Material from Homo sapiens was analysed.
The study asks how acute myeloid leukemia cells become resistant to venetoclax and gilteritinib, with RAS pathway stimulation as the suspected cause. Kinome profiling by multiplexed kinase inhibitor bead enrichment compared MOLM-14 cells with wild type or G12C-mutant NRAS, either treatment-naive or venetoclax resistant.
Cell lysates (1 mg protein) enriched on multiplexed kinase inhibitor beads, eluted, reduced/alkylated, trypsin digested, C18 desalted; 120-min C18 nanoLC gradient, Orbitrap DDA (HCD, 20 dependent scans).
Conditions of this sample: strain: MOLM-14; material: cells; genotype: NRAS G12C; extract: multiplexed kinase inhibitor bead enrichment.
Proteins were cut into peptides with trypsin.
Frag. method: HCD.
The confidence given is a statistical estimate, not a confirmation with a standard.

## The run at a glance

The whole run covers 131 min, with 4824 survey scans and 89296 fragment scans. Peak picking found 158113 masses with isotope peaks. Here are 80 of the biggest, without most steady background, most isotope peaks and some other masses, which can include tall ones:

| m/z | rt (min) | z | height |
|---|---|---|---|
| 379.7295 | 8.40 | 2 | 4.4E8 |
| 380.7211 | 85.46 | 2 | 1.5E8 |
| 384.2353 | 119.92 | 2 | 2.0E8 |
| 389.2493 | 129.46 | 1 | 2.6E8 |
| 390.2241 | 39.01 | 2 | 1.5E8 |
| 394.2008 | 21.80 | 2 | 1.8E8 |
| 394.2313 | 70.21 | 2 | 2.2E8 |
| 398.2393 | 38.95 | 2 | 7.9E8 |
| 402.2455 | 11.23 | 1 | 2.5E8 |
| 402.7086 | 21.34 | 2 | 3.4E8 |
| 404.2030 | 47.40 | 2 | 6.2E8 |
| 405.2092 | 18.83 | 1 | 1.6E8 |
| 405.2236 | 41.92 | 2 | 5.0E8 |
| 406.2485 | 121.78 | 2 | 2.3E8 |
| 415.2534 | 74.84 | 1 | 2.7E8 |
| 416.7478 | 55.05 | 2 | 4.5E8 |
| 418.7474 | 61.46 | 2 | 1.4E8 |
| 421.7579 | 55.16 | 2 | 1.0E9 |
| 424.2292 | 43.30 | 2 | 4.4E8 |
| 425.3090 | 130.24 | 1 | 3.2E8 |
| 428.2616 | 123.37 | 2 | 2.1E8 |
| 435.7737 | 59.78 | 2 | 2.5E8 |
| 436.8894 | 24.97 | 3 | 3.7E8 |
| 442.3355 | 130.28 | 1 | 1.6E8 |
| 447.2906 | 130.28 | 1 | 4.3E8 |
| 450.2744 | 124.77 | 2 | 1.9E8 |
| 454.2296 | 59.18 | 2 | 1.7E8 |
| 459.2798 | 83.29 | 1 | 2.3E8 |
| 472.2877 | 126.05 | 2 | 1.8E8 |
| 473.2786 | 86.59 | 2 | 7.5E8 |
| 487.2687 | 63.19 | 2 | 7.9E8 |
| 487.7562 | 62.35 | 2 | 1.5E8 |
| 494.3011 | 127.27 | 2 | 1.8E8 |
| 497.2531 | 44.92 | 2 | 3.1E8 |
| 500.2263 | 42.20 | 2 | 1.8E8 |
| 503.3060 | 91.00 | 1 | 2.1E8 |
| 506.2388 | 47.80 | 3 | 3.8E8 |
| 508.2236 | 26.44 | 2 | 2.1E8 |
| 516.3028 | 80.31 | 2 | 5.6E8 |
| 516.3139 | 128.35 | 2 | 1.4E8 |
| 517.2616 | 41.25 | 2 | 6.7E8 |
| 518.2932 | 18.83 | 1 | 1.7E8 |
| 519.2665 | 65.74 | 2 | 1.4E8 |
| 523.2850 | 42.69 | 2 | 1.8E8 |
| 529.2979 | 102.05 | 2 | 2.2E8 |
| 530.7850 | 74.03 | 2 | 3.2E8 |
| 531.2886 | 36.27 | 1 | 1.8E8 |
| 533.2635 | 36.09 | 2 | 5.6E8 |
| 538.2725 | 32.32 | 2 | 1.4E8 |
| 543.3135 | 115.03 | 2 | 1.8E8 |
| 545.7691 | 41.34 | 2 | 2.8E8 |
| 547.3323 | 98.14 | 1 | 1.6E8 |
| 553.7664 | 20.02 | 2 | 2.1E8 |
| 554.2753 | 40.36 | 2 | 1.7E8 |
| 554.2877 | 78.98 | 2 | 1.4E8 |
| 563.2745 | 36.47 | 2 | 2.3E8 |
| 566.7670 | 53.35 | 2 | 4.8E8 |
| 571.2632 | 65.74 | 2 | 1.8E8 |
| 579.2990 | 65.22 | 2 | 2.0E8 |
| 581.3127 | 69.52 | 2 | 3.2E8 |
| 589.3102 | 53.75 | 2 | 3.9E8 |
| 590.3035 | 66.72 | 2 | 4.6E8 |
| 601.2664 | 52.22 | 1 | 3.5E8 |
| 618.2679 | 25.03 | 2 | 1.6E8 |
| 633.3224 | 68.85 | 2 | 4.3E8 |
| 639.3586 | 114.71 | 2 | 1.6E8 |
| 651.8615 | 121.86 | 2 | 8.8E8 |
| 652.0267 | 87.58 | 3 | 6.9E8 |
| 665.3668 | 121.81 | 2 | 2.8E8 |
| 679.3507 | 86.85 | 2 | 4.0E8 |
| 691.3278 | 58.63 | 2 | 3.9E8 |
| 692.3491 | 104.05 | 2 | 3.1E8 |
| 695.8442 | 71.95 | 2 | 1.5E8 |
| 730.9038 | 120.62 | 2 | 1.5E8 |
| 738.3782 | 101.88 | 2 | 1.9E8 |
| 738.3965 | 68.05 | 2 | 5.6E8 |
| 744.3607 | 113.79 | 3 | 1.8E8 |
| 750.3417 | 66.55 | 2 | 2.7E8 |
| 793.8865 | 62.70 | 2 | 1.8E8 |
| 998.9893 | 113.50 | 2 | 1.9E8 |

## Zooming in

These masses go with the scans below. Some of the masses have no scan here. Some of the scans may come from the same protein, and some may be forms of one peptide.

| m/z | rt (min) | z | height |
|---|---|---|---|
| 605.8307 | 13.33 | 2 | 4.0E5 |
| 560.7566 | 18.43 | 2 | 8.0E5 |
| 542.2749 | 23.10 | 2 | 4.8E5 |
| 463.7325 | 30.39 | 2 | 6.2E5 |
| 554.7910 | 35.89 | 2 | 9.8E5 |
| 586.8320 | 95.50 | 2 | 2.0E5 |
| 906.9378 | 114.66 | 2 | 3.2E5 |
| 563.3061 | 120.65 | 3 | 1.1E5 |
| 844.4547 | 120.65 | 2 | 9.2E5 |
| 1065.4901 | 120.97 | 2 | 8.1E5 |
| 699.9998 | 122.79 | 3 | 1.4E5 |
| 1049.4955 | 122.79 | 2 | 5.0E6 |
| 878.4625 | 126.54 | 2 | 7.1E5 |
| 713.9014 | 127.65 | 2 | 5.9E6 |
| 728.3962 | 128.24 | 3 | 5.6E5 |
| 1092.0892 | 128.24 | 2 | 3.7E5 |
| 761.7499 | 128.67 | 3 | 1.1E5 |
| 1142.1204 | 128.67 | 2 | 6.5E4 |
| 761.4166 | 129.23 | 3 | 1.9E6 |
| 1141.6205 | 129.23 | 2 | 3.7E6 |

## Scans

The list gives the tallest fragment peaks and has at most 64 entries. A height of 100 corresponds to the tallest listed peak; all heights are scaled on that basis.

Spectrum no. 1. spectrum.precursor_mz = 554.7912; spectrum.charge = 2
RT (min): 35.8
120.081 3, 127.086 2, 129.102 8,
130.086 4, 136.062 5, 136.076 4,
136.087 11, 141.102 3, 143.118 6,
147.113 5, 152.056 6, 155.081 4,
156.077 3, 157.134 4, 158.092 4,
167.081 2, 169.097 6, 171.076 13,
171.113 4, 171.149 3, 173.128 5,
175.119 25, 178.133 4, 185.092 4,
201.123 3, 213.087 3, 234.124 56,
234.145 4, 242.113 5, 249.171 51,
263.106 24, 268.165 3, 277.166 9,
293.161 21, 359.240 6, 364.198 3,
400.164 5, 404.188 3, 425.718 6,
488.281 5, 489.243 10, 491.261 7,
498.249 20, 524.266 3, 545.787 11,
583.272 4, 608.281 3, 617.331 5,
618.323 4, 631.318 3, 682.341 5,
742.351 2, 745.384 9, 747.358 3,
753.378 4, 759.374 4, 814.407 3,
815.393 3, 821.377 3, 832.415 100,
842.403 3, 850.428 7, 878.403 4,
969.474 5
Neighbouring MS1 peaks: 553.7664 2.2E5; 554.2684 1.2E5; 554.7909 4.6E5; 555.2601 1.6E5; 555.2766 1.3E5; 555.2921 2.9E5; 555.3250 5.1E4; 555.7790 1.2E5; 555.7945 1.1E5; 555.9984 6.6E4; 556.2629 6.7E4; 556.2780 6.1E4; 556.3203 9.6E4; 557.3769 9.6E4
Leading candidate: [+26.0157]-IHSQEEALR (0.70)
Ion assignments: 175.12 [y(1)] | 359.24 [y(3)] | 488.28 [y(4)] | 617.33 [y(5)] | 745.38 [y(6)] | 832.42 [y(7)] | 969.47 [y(8)] | 277.17 [b(2)] | 364.20 [b(3)] | 821.38 [b(7)] | 158.09 [y(1)-NH3] | 814.41 [y(7)-H2O] | 815.39 [y(7)-NH3] | 249.17 [a(2)] | 545.79 [prec-H2O 2+]

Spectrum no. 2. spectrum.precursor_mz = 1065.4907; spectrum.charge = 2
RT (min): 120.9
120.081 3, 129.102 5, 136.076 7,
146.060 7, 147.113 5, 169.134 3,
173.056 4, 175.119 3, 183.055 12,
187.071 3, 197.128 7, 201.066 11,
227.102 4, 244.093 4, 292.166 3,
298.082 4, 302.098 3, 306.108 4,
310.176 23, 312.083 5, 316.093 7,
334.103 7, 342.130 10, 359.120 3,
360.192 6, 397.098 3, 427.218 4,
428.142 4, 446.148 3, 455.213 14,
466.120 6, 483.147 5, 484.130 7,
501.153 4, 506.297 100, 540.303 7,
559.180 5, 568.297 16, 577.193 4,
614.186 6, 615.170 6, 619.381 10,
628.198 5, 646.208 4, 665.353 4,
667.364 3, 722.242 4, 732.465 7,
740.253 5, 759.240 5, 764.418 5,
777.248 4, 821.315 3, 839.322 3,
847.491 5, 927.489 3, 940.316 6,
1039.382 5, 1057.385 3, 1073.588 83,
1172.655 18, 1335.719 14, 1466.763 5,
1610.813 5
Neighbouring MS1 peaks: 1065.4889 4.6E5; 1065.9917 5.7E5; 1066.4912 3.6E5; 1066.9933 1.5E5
Leading candidate: W[+31.9898]DGEGSMYVPEDLLPVYK (0.90)
Ion assignments: 147.11 [y(1)] | 310.18 [y(2)] | 506.30 [y(4)] | 619.38 [y(5)] | 732.47 [y(6)] | 847.49 [y(7)] | 1073.59 [y(9)] | 1172.66 [y(10)] | 1335.72 [y(11)] | 1466.76 [y(12)] | 1610.81 [y(14)] | 334.10 [b(2)] | 577.19 [b(5)] | 1057.39 [b(9)] | 129.10 [y(1)-H2O] | 292.17 [y(2)-H2O] | 316.09 [b(2)-H2O] | 559.18 [b(5)-H2O] | 646.21 [b(6)-H2O] | 777.25 [b(7)-H2O] | 940.32 [b(8)-H2O] | 1039.38 [b(9)-H2O] | 306.11 [a(2)] | 169.13 [int VP-CO] | 173.06 [int DG] | 187.07 [int GE] | 197.13 [int VP] | 227.10 [int PE] | 244.09 [int GEG] | 302.10 [int DGE] | 342.13 [int PED] | 359.12 [int DGEG] | 360.19 [int YVP] | 455.21 [int PEDL] | 568.30 [int PEDLL] | 665.35 [int PEDLLP] | 136.08 [Imm-Y]

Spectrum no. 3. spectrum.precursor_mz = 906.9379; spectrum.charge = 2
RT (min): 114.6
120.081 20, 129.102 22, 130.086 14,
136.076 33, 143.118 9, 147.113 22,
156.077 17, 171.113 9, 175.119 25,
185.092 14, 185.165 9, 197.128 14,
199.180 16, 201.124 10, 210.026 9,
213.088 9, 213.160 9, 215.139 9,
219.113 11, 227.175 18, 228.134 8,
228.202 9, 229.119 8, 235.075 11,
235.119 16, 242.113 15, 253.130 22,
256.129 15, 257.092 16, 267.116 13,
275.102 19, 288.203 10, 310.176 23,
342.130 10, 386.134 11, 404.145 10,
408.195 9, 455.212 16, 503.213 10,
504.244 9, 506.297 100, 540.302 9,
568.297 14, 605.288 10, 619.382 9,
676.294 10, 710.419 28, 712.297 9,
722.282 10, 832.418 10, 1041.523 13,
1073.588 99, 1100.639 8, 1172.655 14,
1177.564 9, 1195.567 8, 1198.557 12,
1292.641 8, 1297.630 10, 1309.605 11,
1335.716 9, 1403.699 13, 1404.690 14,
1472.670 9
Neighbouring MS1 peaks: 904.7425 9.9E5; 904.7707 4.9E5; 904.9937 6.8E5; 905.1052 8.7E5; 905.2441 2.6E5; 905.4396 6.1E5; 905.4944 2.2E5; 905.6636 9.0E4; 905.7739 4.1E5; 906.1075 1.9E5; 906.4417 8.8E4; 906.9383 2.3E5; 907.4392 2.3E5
Against scan 2, this peptide measures about 317.11 Da lighter. The peaks in common include scan 2's y(1), y(2), y(4), y(5), y(9), y(10) and y(11).
Leading candidate: GEGSM[+15.9949]YVPEDLLPVYK (0.90)
Ion assignments: 147.11 [y(1)] | 310.18 [y(2)] | 506.30 [y(4)] | 619.38 [y(5)] | 1073.59 [y(9)] | 1172.66 [y(10)] | 1335.72 [y(11)] | 129.10 [y(1)-H2O] | 130.09 [y(1)-NH3] | 676.29 [b(7)-CH4SO] | 722.28 [b(7)-H2O] | 342.13 [int PED] | 455.21 [int PEDL] | 568.30 [int PEDLL] | 136.08 [Imm-Y]

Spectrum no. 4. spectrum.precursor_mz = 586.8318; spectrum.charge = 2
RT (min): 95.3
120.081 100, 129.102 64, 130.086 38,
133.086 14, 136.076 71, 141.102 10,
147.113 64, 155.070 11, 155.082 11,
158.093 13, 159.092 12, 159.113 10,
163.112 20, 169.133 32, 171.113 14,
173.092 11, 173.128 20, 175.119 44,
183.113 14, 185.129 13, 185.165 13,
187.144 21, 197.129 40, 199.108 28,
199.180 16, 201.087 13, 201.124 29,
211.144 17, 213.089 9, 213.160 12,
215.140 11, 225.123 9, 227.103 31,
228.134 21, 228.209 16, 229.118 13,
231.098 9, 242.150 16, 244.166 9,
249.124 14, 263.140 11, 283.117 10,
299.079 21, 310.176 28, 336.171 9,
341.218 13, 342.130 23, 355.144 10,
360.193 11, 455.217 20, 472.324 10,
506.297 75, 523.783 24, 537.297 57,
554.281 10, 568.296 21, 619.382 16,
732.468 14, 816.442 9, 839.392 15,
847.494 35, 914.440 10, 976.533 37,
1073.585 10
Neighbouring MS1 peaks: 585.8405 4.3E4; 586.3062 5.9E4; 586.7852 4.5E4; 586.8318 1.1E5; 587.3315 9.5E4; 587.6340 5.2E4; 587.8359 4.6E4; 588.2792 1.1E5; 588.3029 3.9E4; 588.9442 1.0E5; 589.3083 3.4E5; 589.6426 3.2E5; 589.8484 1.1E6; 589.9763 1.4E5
Relative to scan 3, the neutral mass is about 640.21 Da lighter. Shared peaks include scan 3's y(1), y(2), y(4), y(5) and y(9).
Leading candidate: VPEDLLPVYK (0.99)
Ion assignments: 147.11 [y(1)] | 310.18 [y(2)] | 506.30 [y(4)] | 619.38 [y(5)] | 732.47 [y(6)] | 847.49 [y(7)] | 976.53 [y(8)] | 1073.59 [y(9)] | 537.30 [y(9) 2+] | 197.13 [b(2)] | 554.28 [b(5)] | 129.10 [y(1)-H2O] | 130.09 [y(1)-NH3] | 169.13 [a(2)] | 342.13 [int PED] | 360.19 [int PVY] | 455.22 [int PEDL] | 568.30 [int PEDLL] | 136.08 [Imm-Y]

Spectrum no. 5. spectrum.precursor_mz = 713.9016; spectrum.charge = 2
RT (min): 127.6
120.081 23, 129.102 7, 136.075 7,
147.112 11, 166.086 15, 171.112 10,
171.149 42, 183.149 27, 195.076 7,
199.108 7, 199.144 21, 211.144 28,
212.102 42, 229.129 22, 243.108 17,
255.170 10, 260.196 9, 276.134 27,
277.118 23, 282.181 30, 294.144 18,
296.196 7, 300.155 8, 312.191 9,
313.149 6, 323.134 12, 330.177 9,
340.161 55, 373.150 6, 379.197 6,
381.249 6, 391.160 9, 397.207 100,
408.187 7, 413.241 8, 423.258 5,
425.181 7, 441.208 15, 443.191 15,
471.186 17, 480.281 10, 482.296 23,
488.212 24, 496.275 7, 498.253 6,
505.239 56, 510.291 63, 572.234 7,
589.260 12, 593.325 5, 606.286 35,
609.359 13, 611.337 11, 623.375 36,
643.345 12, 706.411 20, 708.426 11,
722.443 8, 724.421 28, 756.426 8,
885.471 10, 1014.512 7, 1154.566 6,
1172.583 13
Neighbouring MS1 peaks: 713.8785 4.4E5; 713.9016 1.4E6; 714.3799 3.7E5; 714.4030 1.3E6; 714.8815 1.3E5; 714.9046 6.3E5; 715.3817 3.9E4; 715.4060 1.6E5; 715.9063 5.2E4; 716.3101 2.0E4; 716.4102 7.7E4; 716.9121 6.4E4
Leading candidate: VVPLADIITPNQF (0.99)
Ion assignments: 166.09 [y(1)] | 294.14 [y(2)] | 408.19 [y(3)] | 505.24 [y(4)] | 606.29 [y(5)] | 199.14 [b(2)] | 296.20 [b(3)] | 708.43 [b(7)] | 276.13 [y(2)-H2O] | 277.12 [y(2)-NH3] | 391.16 [y(3)-NH3] | 488.21 [y(4)-NH3] | 589.26 [y(5)-NH3] | 171.15 [a(2)] | 282.18 [int PLA] | 300.16 [int LAD] | 312.19 [int ITP] | 313.15 [int TPN] | 340.16 [int PNQ] | 381.25 [int VPLA] | 397.21 [int PLAD] | 413.24 [int LADI] | 441.21 [int TPNQ] | 510.29 [int PLADI] | 623.38 [int PLADII] | 120.08 [Imm-F]

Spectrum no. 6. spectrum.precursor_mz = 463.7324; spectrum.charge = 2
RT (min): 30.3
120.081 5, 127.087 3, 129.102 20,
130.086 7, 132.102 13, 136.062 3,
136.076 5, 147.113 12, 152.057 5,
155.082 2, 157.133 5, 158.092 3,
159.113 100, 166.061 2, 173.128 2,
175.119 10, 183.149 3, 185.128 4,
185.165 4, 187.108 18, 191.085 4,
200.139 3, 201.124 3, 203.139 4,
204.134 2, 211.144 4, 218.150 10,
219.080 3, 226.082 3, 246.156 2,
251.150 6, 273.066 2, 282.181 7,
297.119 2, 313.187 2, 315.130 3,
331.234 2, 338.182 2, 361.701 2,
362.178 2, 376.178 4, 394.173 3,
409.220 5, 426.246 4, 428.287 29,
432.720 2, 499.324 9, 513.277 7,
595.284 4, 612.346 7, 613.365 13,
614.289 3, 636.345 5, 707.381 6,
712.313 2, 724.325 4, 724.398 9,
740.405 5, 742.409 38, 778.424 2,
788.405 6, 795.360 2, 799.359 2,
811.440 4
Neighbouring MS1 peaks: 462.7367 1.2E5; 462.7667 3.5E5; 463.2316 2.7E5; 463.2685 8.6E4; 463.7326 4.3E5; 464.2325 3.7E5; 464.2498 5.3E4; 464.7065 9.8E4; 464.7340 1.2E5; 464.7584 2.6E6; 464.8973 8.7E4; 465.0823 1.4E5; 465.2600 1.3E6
Leading candidate: IHSQEEAL (0.65)
Ion assignments: 132.10 [y(1)] | 203.14 [y(2)] | 251.15 [b(2)] | 338.18 [b(3)] | 595.28 [b(5)] | 724.33 [b(6)] | 795.36 [b(7)] | 185.13 [y(2)-H2O]

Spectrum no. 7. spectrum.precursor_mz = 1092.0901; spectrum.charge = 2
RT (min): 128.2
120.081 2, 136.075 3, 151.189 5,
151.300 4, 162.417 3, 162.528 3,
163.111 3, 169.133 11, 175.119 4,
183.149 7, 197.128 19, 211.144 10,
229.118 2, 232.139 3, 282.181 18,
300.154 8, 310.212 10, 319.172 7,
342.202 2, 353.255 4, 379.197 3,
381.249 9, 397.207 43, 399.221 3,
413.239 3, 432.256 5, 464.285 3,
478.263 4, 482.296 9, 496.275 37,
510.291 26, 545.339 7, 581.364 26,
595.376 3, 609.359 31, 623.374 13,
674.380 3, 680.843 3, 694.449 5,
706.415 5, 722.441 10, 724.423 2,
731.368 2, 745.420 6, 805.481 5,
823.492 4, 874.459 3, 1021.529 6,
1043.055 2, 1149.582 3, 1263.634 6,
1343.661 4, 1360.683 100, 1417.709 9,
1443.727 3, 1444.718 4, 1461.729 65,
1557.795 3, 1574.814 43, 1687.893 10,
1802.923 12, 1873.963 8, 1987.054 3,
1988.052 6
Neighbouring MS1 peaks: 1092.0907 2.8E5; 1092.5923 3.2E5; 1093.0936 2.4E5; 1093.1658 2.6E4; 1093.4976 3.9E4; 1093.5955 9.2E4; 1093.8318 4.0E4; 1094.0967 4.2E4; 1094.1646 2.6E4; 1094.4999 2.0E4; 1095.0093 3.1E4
Leading candidate: VPLADIITPNQFEAELLSGR (0.99)
Ion assignments: 175.12 [y(1)] | 232.14 [y(2)] | 319.17 [y(3)] | 432.26 [y(4)] | 545.34 [y(5)] | 674.38 [y(6)] | 745.42 [y(7)] | 874.46 [y(8)] | 1021.53 [y(9)] | 1149.58 [y(10)] | 1263.63 [y(11)] | 1360.68 [y(12)] | 680.84 [y(12) 2+] | 1461.73 [y(13)] | 731.37 [y(13) 2+] | 1574.81 [y(14)] | 1687.89 [y(15)] | 1802.92 [y(16)] | 1873.96 [y(17)] | 1987.05 [y(18)] | 197.13 [b(2)] | 310.21 [b(3)] | 381.25 [b(4)] | 496.28 [b(5)] | 609.36 [b(6)] | 722.44 [b(7)] | 823.49 [b(8)] | 1343.66 [y(12)-NH3] | 1443.73 [y(13)-H2O] | 1557.80 [y(14)-NH3] | 478.26 [b(5)-H2O] | 805.48 [b(8)-H2O] | 169.13 [a(2)] | 353.26 [a(4)] | 581.36 [a(6)] | 694.45 [a(7)] | 183.15 [int PL-CO] | 211.14 [int PL] | 229.12 [int DI] | 282.18 [int PLA] | 300.15 [int LAD] | 342.20 [int DII] | 397.21 [int PLAD] | 413.24 [int LADI] | 510.29 [int PLADI] | 623.37 [int PLADII] | 120.08 [Imm-F] | 1444.72 [y(13)-H2O 13C] | 1988.05 [y(18) 13C]

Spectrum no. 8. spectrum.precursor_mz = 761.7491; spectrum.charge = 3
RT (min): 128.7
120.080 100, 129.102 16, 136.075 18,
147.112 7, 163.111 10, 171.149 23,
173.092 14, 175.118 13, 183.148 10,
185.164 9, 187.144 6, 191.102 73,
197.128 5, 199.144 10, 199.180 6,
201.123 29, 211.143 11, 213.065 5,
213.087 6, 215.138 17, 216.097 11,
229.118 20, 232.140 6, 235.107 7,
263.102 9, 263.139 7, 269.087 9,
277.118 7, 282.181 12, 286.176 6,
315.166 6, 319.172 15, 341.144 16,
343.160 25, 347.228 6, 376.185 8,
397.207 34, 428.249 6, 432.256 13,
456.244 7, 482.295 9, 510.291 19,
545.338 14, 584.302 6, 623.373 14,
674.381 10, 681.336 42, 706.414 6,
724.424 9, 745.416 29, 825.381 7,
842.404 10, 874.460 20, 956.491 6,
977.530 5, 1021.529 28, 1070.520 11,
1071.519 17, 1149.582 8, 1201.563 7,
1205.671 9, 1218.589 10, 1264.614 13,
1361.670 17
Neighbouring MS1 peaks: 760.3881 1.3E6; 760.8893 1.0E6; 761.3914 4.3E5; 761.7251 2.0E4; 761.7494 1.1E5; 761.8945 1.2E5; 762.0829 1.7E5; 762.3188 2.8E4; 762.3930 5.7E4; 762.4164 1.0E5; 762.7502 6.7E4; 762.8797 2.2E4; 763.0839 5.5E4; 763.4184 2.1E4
Against scan 7, this peptide measures about 100.06 Da heavier. The peaks in common include scan 7's y(3), y(4), y(5), y(6), y(7), y(8), y(9) and y(10).
Leading candidate: VVPLADIITPN[+0.9840]QFEAELLSGR (0.85) or VVPLADIITPNQ[+0.9840]FEAELLSGR (0.10)
Ion assignments (first sequence): 175.12 [y(1)] | 232.14 [y(2)] | 319.17 [y(3)] | 432.26 [y(4)] | 545.34 [y(5)] | 674.38 [y(6)] | 745.42 [y(7)] | 874.46 [y(8)] | 1021.53 [y(9)] | 1149.58 [y(10)] | 1264.61 [y(11)] | 1361.67 [y(12)] | 681.34 [y(12) 2+] | 199.14 [b(2)] | 171.15 [a(2)] | 282.18 [int PLA] | 341.14 [int PN[+0.9840]Q] | 397.21 [int PLAD] | 510.29 [int PLADI] | 623.37 [int PLADII] | 120.08 [Imm-F]

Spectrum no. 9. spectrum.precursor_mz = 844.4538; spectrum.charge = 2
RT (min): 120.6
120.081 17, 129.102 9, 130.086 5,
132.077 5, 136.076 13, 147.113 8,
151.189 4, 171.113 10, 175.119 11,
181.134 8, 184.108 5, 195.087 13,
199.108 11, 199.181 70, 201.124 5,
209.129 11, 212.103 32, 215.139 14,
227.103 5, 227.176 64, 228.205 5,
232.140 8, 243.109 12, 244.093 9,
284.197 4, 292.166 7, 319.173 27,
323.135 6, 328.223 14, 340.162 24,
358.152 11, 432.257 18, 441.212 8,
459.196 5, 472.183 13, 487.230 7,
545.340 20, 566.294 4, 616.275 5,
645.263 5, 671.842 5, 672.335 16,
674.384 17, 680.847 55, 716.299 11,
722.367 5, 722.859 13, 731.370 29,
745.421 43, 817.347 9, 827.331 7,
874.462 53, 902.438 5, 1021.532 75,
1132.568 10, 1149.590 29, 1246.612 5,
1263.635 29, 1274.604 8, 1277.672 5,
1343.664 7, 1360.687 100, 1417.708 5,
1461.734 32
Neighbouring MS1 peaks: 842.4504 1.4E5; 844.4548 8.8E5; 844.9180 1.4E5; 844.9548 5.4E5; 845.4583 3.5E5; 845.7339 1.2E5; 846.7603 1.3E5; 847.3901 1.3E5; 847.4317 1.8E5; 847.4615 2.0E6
Compared with scan 7, the neutral mass is about 495.27 Da lighter. The peaks in common include scan 7's y(8), y(9), y(10), y(11), y(12), y(12) 2+, y(13) and y(13) 2+. Moved by the same mass: that scan's b(7) to 227.18 (b(2) here), b(8) to 328.22 (b(3) here).
Leading candidate: IITPNQFEAELLSGR (0.99)
Ion assignments: 175.12 [y(1)] | 232.14 [y(2)] | 319.17 [y(3)] | 432.26 [y(4)] | 545.34 [y(5)] | 674.38 [y(6)] | 745.42 [y(7)] | 874.46 [y(8)] | 1021.53 [y(9)] | 1149.59 [y(10)] | 1263.64 [y(11)] | 1360.69 [y(12)] | 680.85 [y(12) 2+] | 1461.73 [y(13)] | 731.37 [y(13) 2+] | 227.18 [b(2)] | 328.22 [b(3)] | 1132.57 [y(10)-NH3] | 566.29 [y(10)-H2O 2+] | 1246.61 [y(11)-NH3] | 1343.66 [y(12)-NH3] | 671.84 [y(12)-H2O 2+] | 672.34 [y(12)-NH3 2+] | 722.37 [y(13)-H2O 2+] | 722.86 [y(13)-NH3 2+] | 199.18 [a(2)] | 171.11 [int TP-CO] | 184.11 [int PN-CO] | 199.11 [int TP] | 201.12 [int LS] | 212.10 [int PN] | 215.14 [int IT] | 243.11 [int NQ] | 340.16 [int PNQ] | 441.21 [int TPNQ] | 487.23 [int PNQF] | 616.28 [int PNQFE] | 120.08 [Imm-F]

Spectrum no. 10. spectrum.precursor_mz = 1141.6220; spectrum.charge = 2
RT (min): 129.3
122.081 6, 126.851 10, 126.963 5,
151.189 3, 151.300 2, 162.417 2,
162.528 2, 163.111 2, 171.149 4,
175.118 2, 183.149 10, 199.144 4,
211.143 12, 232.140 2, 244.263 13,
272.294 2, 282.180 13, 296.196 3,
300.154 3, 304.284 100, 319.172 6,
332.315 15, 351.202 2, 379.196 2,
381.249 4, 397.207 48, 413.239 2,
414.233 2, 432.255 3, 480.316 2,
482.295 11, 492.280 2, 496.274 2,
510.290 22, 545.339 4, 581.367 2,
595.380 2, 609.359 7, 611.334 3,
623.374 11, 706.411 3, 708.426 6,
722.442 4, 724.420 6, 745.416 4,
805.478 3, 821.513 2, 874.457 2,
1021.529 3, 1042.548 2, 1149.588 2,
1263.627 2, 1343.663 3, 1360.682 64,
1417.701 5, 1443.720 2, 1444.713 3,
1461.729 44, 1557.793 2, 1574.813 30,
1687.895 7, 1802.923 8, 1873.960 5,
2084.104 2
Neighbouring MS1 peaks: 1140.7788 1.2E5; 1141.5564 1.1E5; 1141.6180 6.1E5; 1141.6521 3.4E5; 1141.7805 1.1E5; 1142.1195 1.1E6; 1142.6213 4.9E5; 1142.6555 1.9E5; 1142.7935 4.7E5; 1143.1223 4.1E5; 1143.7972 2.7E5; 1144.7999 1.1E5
Relative to scan 8, this peptide measures about 1.00 Da lighter. The peaks in common include that scan's y(2), y(3), y(4), y(5), y(7), y(8), y(9) and y(10). Shifted by that mass: scan 8's y(11) to 1263.63, y(12) to 1360.68.
Leading candidate: VVPLADIITPNQFEAELLSGR (0.99)
Ion assignments: 175.12 [y(1)] | 232.14 [y(2)] | 319.17 [y(3)] | 432.26 [y(4)] | 545.34 [y(5)] | 745.42 [y(7)] | 874.46 [y(8)] | 1021.53 [y(9)] | 1149.59 [y(10)] | 1263.63 [y(11)] | 1360.68 [y(12)] | 1461.73 [y(13)] | 1574.81 [y(14)] | 1687.90 [y(15)] | 1802.92 [y(16)] | 1873.96 [y(17)] | 2084.10 [y(19)] | 1042.55 [y(19) 2+] | 199.14 [b(2)] | 296.20 [b(3)] | 480.32 [b(5)] | 708.43 [b(7)] | 821.51 [b(8)] | 1343.66 [y(12)-NH3] | 1443.72 [y(13)-H2O] | 1444.71 [y(13)-NH3] | 1557.79 [y(14)-NH3] | 171.15 [a(2)] | 282.18 [int PLA] | 300.15 [int LAD] | 381.25 [int VPLA] | 397.21 [int PLAD] | 413.24 [int LADI] | 510.29 [int PLADI] | 623.37 [int PLADII]

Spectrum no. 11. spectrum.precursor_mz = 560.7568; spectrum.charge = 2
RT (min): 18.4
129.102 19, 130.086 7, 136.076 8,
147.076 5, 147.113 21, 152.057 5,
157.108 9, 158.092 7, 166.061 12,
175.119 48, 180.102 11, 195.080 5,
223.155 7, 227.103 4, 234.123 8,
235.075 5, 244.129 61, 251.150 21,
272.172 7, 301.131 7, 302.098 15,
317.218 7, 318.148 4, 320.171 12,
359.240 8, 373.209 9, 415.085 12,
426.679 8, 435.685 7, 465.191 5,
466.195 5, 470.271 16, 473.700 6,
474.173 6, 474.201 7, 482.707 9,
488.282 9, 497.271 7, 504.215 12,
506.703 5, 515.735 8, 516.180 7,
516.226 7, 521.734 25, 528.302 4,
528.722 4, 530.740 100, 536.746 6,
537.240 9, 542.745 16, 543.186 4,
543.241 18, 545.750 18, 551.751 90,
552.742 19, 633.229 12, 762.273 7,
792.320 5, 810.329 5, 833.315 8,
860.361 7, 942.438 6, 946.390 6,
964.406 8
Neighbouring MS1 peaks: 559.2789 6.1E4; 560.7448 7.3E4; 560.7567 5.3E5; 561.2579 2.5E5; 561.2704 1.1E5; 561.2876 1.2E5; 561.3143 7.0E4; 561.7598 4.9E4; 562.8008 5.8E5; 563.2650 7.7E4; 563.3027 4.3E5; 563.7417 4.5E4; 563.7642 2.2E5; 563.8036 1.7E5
Leading candidate: IHSQEEALR and a calcium ion in place of two protons (+37.947 Da), position not fixed by the fragments (0.90)
Ion assignments: 175.12 [y(1)] | 359.24 [y(3)] | 488.28 [y(4)] | 435.69 [y(7) 2+] | 504.22 [y(8) 2+] | 251.15 [b(2)] | 633.23 [b(5)] | 762.27 [b(6)] | 833.32 [b(7)] | 946.39 [b(8)] | 473.70 [b(8) 2+] | 157.11 [y(1)-H2O] | 158.09 [y(1)-NH3] | 470.27 [y(4)-H2O] | 426.68 [y(7)-H2O 2+] | 320.17 [b(3)-H2O] | 465.19 [b(8)-NH3 2+] | 223.16 [a(2)] | 551.75 [prec-H2O 2+] | 474.20 [b(8) 2+ 13C]

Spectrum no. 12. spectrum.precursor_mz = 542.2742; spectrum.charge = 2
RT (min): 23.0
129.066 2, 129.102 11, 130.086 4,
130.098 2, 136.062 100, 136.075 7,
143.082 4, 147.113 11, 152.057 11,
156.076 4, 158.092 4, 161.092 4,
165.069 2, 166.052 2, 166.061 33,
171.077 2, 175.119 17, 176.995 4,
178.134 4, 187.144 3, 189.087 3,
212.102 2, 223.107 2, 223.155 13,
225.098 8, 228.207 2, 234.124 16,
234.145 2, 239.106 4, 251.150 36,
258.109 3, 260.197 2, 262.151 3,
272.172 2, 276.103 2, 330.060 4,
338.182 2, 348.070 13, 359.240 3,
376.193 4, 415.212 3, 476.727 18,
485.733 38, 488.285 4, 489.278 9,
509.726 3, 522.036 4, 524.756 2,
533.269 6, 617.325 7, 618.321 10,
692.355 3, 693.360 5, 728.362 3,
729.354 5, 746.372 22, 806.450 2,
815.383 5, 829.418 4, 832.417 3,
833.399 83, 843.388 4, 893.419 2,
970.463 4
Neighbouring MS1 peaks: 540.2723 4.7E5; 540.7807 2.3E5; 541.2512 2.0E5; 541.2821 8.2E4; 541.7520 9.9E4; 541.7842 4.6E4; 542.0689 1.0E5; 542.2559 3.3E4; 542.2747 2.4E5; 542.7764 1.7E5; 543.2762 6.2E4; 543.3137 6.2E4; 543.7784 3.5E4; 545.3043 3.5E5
Compared with scan 11, the neutral mass is about 36.97 Da lighter. Recurring here: scan 11's b(2), y(1), y(3) and y(4). Moved by the same mass, divided by the ion's charge: scan 11's y(8) 2+ to 485.73.
Leading candidate: IHSQ[+0.9840]EEALR (0.99)
Ion assignments: 175.12 [y(1)] | 359.24 [y(3)] | 488.29 [y(4)] | 617.33 [y(5)] | 746.37 [y(6)] | 833.40 [y(7)] | 970.46 [y(8)] | 485.73 [y(8) 2+] | 251.15 [b(2)] | 338.18 [b(3)] | 158.09 [y(1)-NH3] | 728.36 [y(6)-H2O] | 815.38 [y(7)-H2O] | 476.73 [y(8)-H2O 2+] | 223.16 [a(2)] | 533.27 [prec-H2O 2+] | 225.10 [int HS]

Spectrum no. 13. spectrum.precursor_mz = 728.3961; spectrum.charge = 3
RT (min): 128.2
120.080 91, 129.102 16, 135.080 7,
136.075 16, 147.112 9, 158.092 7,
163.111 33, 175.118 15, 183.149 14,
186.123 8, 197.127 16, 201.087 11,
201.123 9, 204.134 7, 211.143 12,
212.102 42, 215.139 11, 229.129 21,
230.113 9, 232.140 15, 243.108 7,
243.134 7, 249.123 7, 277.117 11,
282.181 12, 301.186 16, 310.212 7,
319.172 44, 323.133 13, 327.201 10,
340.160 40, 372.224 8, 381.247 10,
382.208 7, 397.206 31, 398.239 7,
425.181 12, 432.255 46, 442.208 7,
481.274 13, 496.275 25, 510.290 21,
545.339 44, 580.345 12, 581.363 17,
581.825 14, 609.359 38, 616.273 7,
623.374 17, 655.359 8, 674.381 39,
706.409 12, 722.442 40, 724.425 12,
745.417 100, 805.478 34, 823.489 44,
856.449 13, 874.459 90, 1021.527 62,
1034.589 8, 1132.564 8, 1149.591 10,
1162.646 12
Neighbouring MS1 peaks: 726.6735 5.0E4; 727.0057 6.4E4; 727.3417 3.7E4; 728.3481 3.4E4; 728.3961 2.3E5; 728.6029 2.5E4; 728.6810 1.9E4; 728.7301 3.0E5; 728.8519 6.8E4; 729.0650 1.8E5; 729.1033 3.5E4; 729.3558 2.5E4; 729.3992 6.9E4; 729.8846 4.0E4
The same neutral mass as scan 7, at another charge and at about the same time. Recurring here: that scan's y(3), y(4), y(5), y(6), y(7), y(8), y(9) and y(10).
Leading candidate: VPLADIITPNQFEAELLSGR (0.98)
Ion assignments: 175.12 [y(1)] | 232.14 [y(2)] | 319.17 [y(3)] | 432.26 [y(4)] | 545.34 [y(5)] | 674.38 [y(6)] | 745.42 [y(7)] | 874.46 [y(8)] | 1021.53 [y(9)] | 1149.59 [y(10)] | 197.13 [b(2)] | 310.21 [b(3)] | 381.25 [b(4)] | 496.28 [b(5)] | 609.36 [b(6)] | 722.44 [b(7)] | 823.49 [b(8)] | 1034.59 [b(10)] | 1162.65 [b(11)] | 158.09 [y(1)-NH3] | 856.45 [y(8)-H2O] | 1132.56 [y(10)-NH3] | 805.48 [b(8)-H2O] | 581.36 [a(6)] | 183.15 [int PL-CO] | 201.09 [int EA] | 201.12 [int LS] | 211.14 [int PL] | 212.10 [int PN] | 215.14 [int IT] | 243.11 [int NQ] | 243.13 [int EL] | 249.12 [int FE-CO] | 277.12 [int FE] | 282.18 [int PLA] | 340.16 [int PNQ] | 397.21 [int PLAD] | 510.29 [int PLADI] | 616.27 [int PNQFE] | 623.37 [int PLADII] | 120.08 [Imm-F]

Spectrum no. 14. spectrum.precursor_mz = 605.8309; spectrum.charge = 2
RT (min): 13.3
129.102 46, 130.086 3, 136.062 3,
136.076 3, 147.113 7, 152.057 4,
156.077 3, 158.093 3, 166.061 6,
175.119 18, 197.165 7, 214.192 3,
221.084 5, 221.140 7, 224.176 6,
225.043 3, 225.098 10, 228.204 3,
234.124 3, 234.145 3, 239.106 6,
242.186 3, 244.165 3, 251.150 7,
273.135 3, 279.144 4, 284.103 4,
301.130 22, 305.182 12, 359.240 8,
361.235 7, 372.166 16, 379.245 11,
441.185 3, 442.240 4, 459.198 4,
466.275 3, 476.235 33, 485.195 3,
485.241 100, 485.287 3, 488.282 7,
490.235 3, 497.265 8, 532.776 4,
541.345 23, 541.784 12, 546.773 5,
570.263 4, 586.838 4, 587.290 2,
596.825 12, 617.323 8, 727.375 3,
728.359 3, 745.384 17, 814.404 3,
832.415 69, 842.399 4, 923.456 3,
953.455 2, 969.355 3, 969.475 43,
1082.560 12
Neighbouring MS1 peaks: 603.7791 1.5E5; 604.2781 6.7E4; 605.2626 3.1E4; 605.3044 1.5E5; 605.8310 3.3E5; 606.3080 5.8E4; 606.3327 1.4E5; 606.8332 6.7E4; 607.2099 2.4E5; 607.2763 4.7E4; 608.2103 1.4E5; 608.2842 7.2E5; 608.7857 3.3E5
Relative to scan 11, the neutral mass is about 90.15 Da heavier. Recurring here: that scan's y(1), y(3) and y(4). Shifted by that mass: that scan's b(7) to 923.46 (b(8) here).
Leading candidate: KIHSQEEALR (0.99)
Ion assignments: 175.12 [y(1)] | 359.24 [y(3)] | 488.28 [y(4)] | 617.32 [y(5)] | 745.38 [y(6)] | 832.42 [y(7)] | 969.48 [y(8)] | 485.24 [y(8) 2+] | 1082.56 [y(9)] | 541.78 [y(9) 2+] | 242.19 [b(2)] | 379.25 [b(3)] | 466.28 [b(4)] | 923.46 [b(8)] | 158.09 [y(1)-NH3] | 727.38 [y(6)-H2O] | 728.36 [y(6)-NH3] | 814.40 [y(7)-H2O] | 476.24 [y(8)-H2O 2+] | 532.78 [y(9)-H2O 2+] | 224.18 [b(2)-H2O] | 361.24 [b(3)-H2O] | 214.19 [a(2)] | 596.83 [prec-H2O 2+] | 225.10 [int HS] | 251.15 [int IH]

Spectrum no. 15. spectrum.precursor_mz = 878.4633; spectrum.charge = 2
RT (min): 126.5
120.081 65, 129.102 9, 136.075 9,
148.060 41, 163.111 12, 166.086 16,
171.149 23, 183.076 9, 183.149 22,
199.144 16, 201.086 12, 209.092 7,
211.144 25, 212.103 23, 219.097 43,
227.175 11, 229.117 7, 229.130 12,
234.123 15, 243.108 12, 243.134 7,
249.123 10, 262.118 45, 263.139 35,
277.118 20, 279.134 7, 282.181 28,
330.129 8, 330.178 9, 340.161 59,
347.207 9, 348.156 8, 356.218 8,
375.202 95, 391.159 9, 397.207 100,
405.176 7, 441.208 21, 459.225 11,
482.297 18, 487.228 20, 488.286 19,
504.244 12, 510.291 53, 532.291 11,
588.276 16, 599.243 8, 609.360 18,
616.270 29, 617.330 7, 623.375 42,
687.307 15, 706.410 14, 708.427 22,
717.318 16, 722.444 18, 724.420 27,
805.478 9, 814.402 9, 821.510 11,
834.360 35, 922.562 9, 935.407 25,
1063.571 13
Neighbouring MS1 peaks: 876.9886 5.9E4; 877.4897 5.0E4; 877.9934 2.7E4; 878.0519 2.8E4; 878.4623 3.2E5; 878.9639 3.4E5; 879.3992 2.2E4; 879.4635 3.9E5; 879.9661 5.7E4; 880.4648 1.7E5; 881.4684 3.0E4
Compared with scan 5, the neutral mass is about 329.12 Da heavier. Shared peaks include scan 5's b(2) and b(7). Shifted by that mass: scan 5's y(4) to 834.36 (y(7) here), y(5) to 935.41 (y(8) here).
Leading candidate: VVPLADIITPNQFEAE (0.85)
Ion assignments: 148.06 [y(1)] | 219.10 [y(2)] | 834.36 [y(7)] | 935.41 [y(8)] | 199.14 [b(2)] | 708.43 [b(7)] | 821.51 [b(8)] | 922.56 [b(9)] | 201.09 [y(2)-H2O] | 330.13 [y(3)-H2O] | 171.15 [a(2)] | 282.18 [int PLA] | 340.16 [int PNQ] | 348.16 [int FEA] | 397.21 [int PLAD] | 405.18 [int QFE] | 441.21 [int TPNQ] | 487.23 [int PNQF] | 510.29 [int PLADI] | 616.27 [int PNQFE] | 623.38 [int PLADII] | 687.31 [int PNQFEA] | 120.08 [Imm-F]

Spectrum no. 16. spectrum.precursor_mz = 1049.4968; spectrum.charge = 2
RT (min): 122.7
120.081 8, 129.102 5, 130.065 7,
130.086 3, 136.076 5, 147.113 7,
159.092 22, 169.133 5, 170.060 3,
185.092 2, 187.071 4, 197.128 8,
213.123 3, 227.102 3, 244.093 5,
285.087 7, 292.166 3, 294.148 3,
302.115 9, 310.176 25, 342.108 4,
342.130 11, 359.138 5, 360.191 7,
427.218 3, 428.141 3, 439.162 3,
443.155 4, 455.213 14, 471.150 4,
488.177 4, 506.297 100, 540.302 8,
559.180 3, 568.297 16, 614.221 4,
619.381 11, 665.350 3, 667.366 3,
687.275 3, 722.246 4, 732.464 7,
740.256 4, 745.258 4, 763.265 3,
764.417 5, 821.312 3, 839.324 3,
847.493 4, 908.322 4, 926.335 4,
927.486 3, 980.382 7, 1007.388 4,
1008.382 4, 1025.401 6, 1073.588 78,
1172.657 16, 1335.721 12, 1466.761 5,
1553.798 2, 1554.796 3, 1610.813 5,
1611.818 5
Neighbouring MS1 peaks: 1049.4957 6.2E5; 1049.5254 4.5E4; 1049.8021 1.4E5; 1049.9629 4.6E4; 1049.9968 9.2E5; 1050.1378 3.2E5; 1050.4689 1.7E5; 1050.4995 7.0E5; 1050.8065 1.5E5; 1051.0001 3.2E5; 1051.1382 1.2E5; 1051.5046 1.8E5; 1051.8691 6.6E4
Compared with scan 2, the neutral mass is about 31.99 Da lighter. Recurring here: that scan's y(5), y(6), y(7), y(9), y(10), y(11), y(12) and y(14). Shifted by that mass: that scan's b(2) to 302.12, b(9) to 1025.40.
Leading candidate: WDGEGSMYVPEDLLPVYK (0.99)
Ion assignments: 147.11 [y(1)] | 310.18 [y(2)] | 506.30 [y(4)] | 619.38 [y(5)] | 732.46 [y(6)] | 847.49 [y(7)] | 1073.59 [y(9)] | 1172.66 [y(10)] | 1335.72 [y(11)] | 1466.76 [y(12)] | 1553.80 [y(13)] | 1610.81 [y(14)] | 302.12 [b(2)] | 359.14 [b(3)] | 488.18 [b(4)] | 763.27 [b(7)] | 926.34 [b(8)] | 1025.40 [b(9)] | 129.10 [y(1)-H2O] | 130.09 [y(1)-NH3] | 292.17 [y(2)-H2O] | 614.22 [b(6)-H2O] | 745.26 [b(7)-H2O] | 908.32 [b(8)-H2O] | 1007.39 [b(9)-H2O] | 169.13 [int VP-CO] | 187.07 [int GE] | 197.13 [int VP] | 227.10 [int PE] | 244.09 [int GEG] | 342.13 [int PED] | 360.19 [int YVP] | 439.16 [int GSMY] | 455.21 [int PEDL] | 568.30 [int PEDLL] | 665.35 [int PEDLLP] | 136.08 [Imm-Y] | 159.09 [Imm-W] | 1554.80 [y(13) 13C] | 1611.82 [y(14) 13C]

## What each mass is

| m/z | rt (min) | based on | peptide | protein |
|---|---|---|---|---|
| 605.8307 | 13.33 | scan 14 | KIHSQEEALR | PDXK |
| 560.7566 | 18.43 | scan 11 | IHSQEEALR with a calcium ion in place of two protons (+37.947 Da) (unlocalised) | PDXK |
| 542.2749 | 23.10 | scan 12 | IHSQ[+0.9840]EEALR | PDXK |
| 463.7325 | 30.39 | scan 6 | IHSQEEAL (uncertain) | PDXK, if the peptide is right |
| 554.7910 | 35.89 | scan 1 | [+26.0157]-IHSQEEALR (uncertain) | PDXK, if the peptide is right |
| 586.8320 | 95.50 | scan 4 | VPEDLLPVYK | PDXK |
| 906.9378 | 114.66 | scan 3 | GEGSM[+15.9949]YVPEDLLPVYK | PDXK |
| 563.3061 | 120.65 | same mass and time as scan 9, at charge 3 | IITPNQFEAELLSGR | PDXK |
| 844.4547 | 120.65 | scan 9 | IITPNQFEAELLSGR | PDXK |
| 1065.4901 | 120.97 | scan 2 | W[+31.9898]DGEGSMYVPEDLLPVYK | PDXK |
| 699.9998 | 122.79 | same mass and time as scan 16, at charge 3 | WDGEGSMYVPEDLLPVYK | PDXK |
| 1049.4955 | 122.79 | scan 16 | WDGEGSMYVPEDLLPVYK | PDXK |
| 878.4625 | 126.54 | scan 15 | VVPLADIITPNQFEAE | PDXK |
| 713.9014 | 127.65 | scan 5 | VVPLADIITPNQF | PDXK |
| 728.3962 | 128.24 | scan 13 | VPLADIITPNQFEAELLSGR | PDXK |
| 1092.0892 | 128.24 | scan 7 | VPLADIITPNQFEAELLSGR | PDXK |
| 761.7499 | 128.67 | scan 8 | VVPLADIITPN[+0.9840]QFEAELLSGR (site uncertain) | PDXK |
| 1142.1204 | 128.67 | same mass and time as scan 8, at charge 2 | VVPLADIITPN[+0.9840]QFEAELLSGR (site uncertain) | PDXK |
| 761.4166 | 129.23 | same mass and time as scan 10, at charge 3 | VVPLADIITPNQFEAELLSGR | PDXK |
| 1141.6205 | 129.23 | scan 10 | VVPLADIITPNQFEAELLSGR | PDXK |

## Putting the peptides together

- Scans 2, 3, 4, 5, 7, 8, 9, 10, 11, 12, 13, 14, 15 and 16: 10 peptides of Pyridoxal kinase (PDXK, O00764). These scans cover residues 120-137 and 140-170 of its 312 residues. Scans 1 and 6 may belong here too.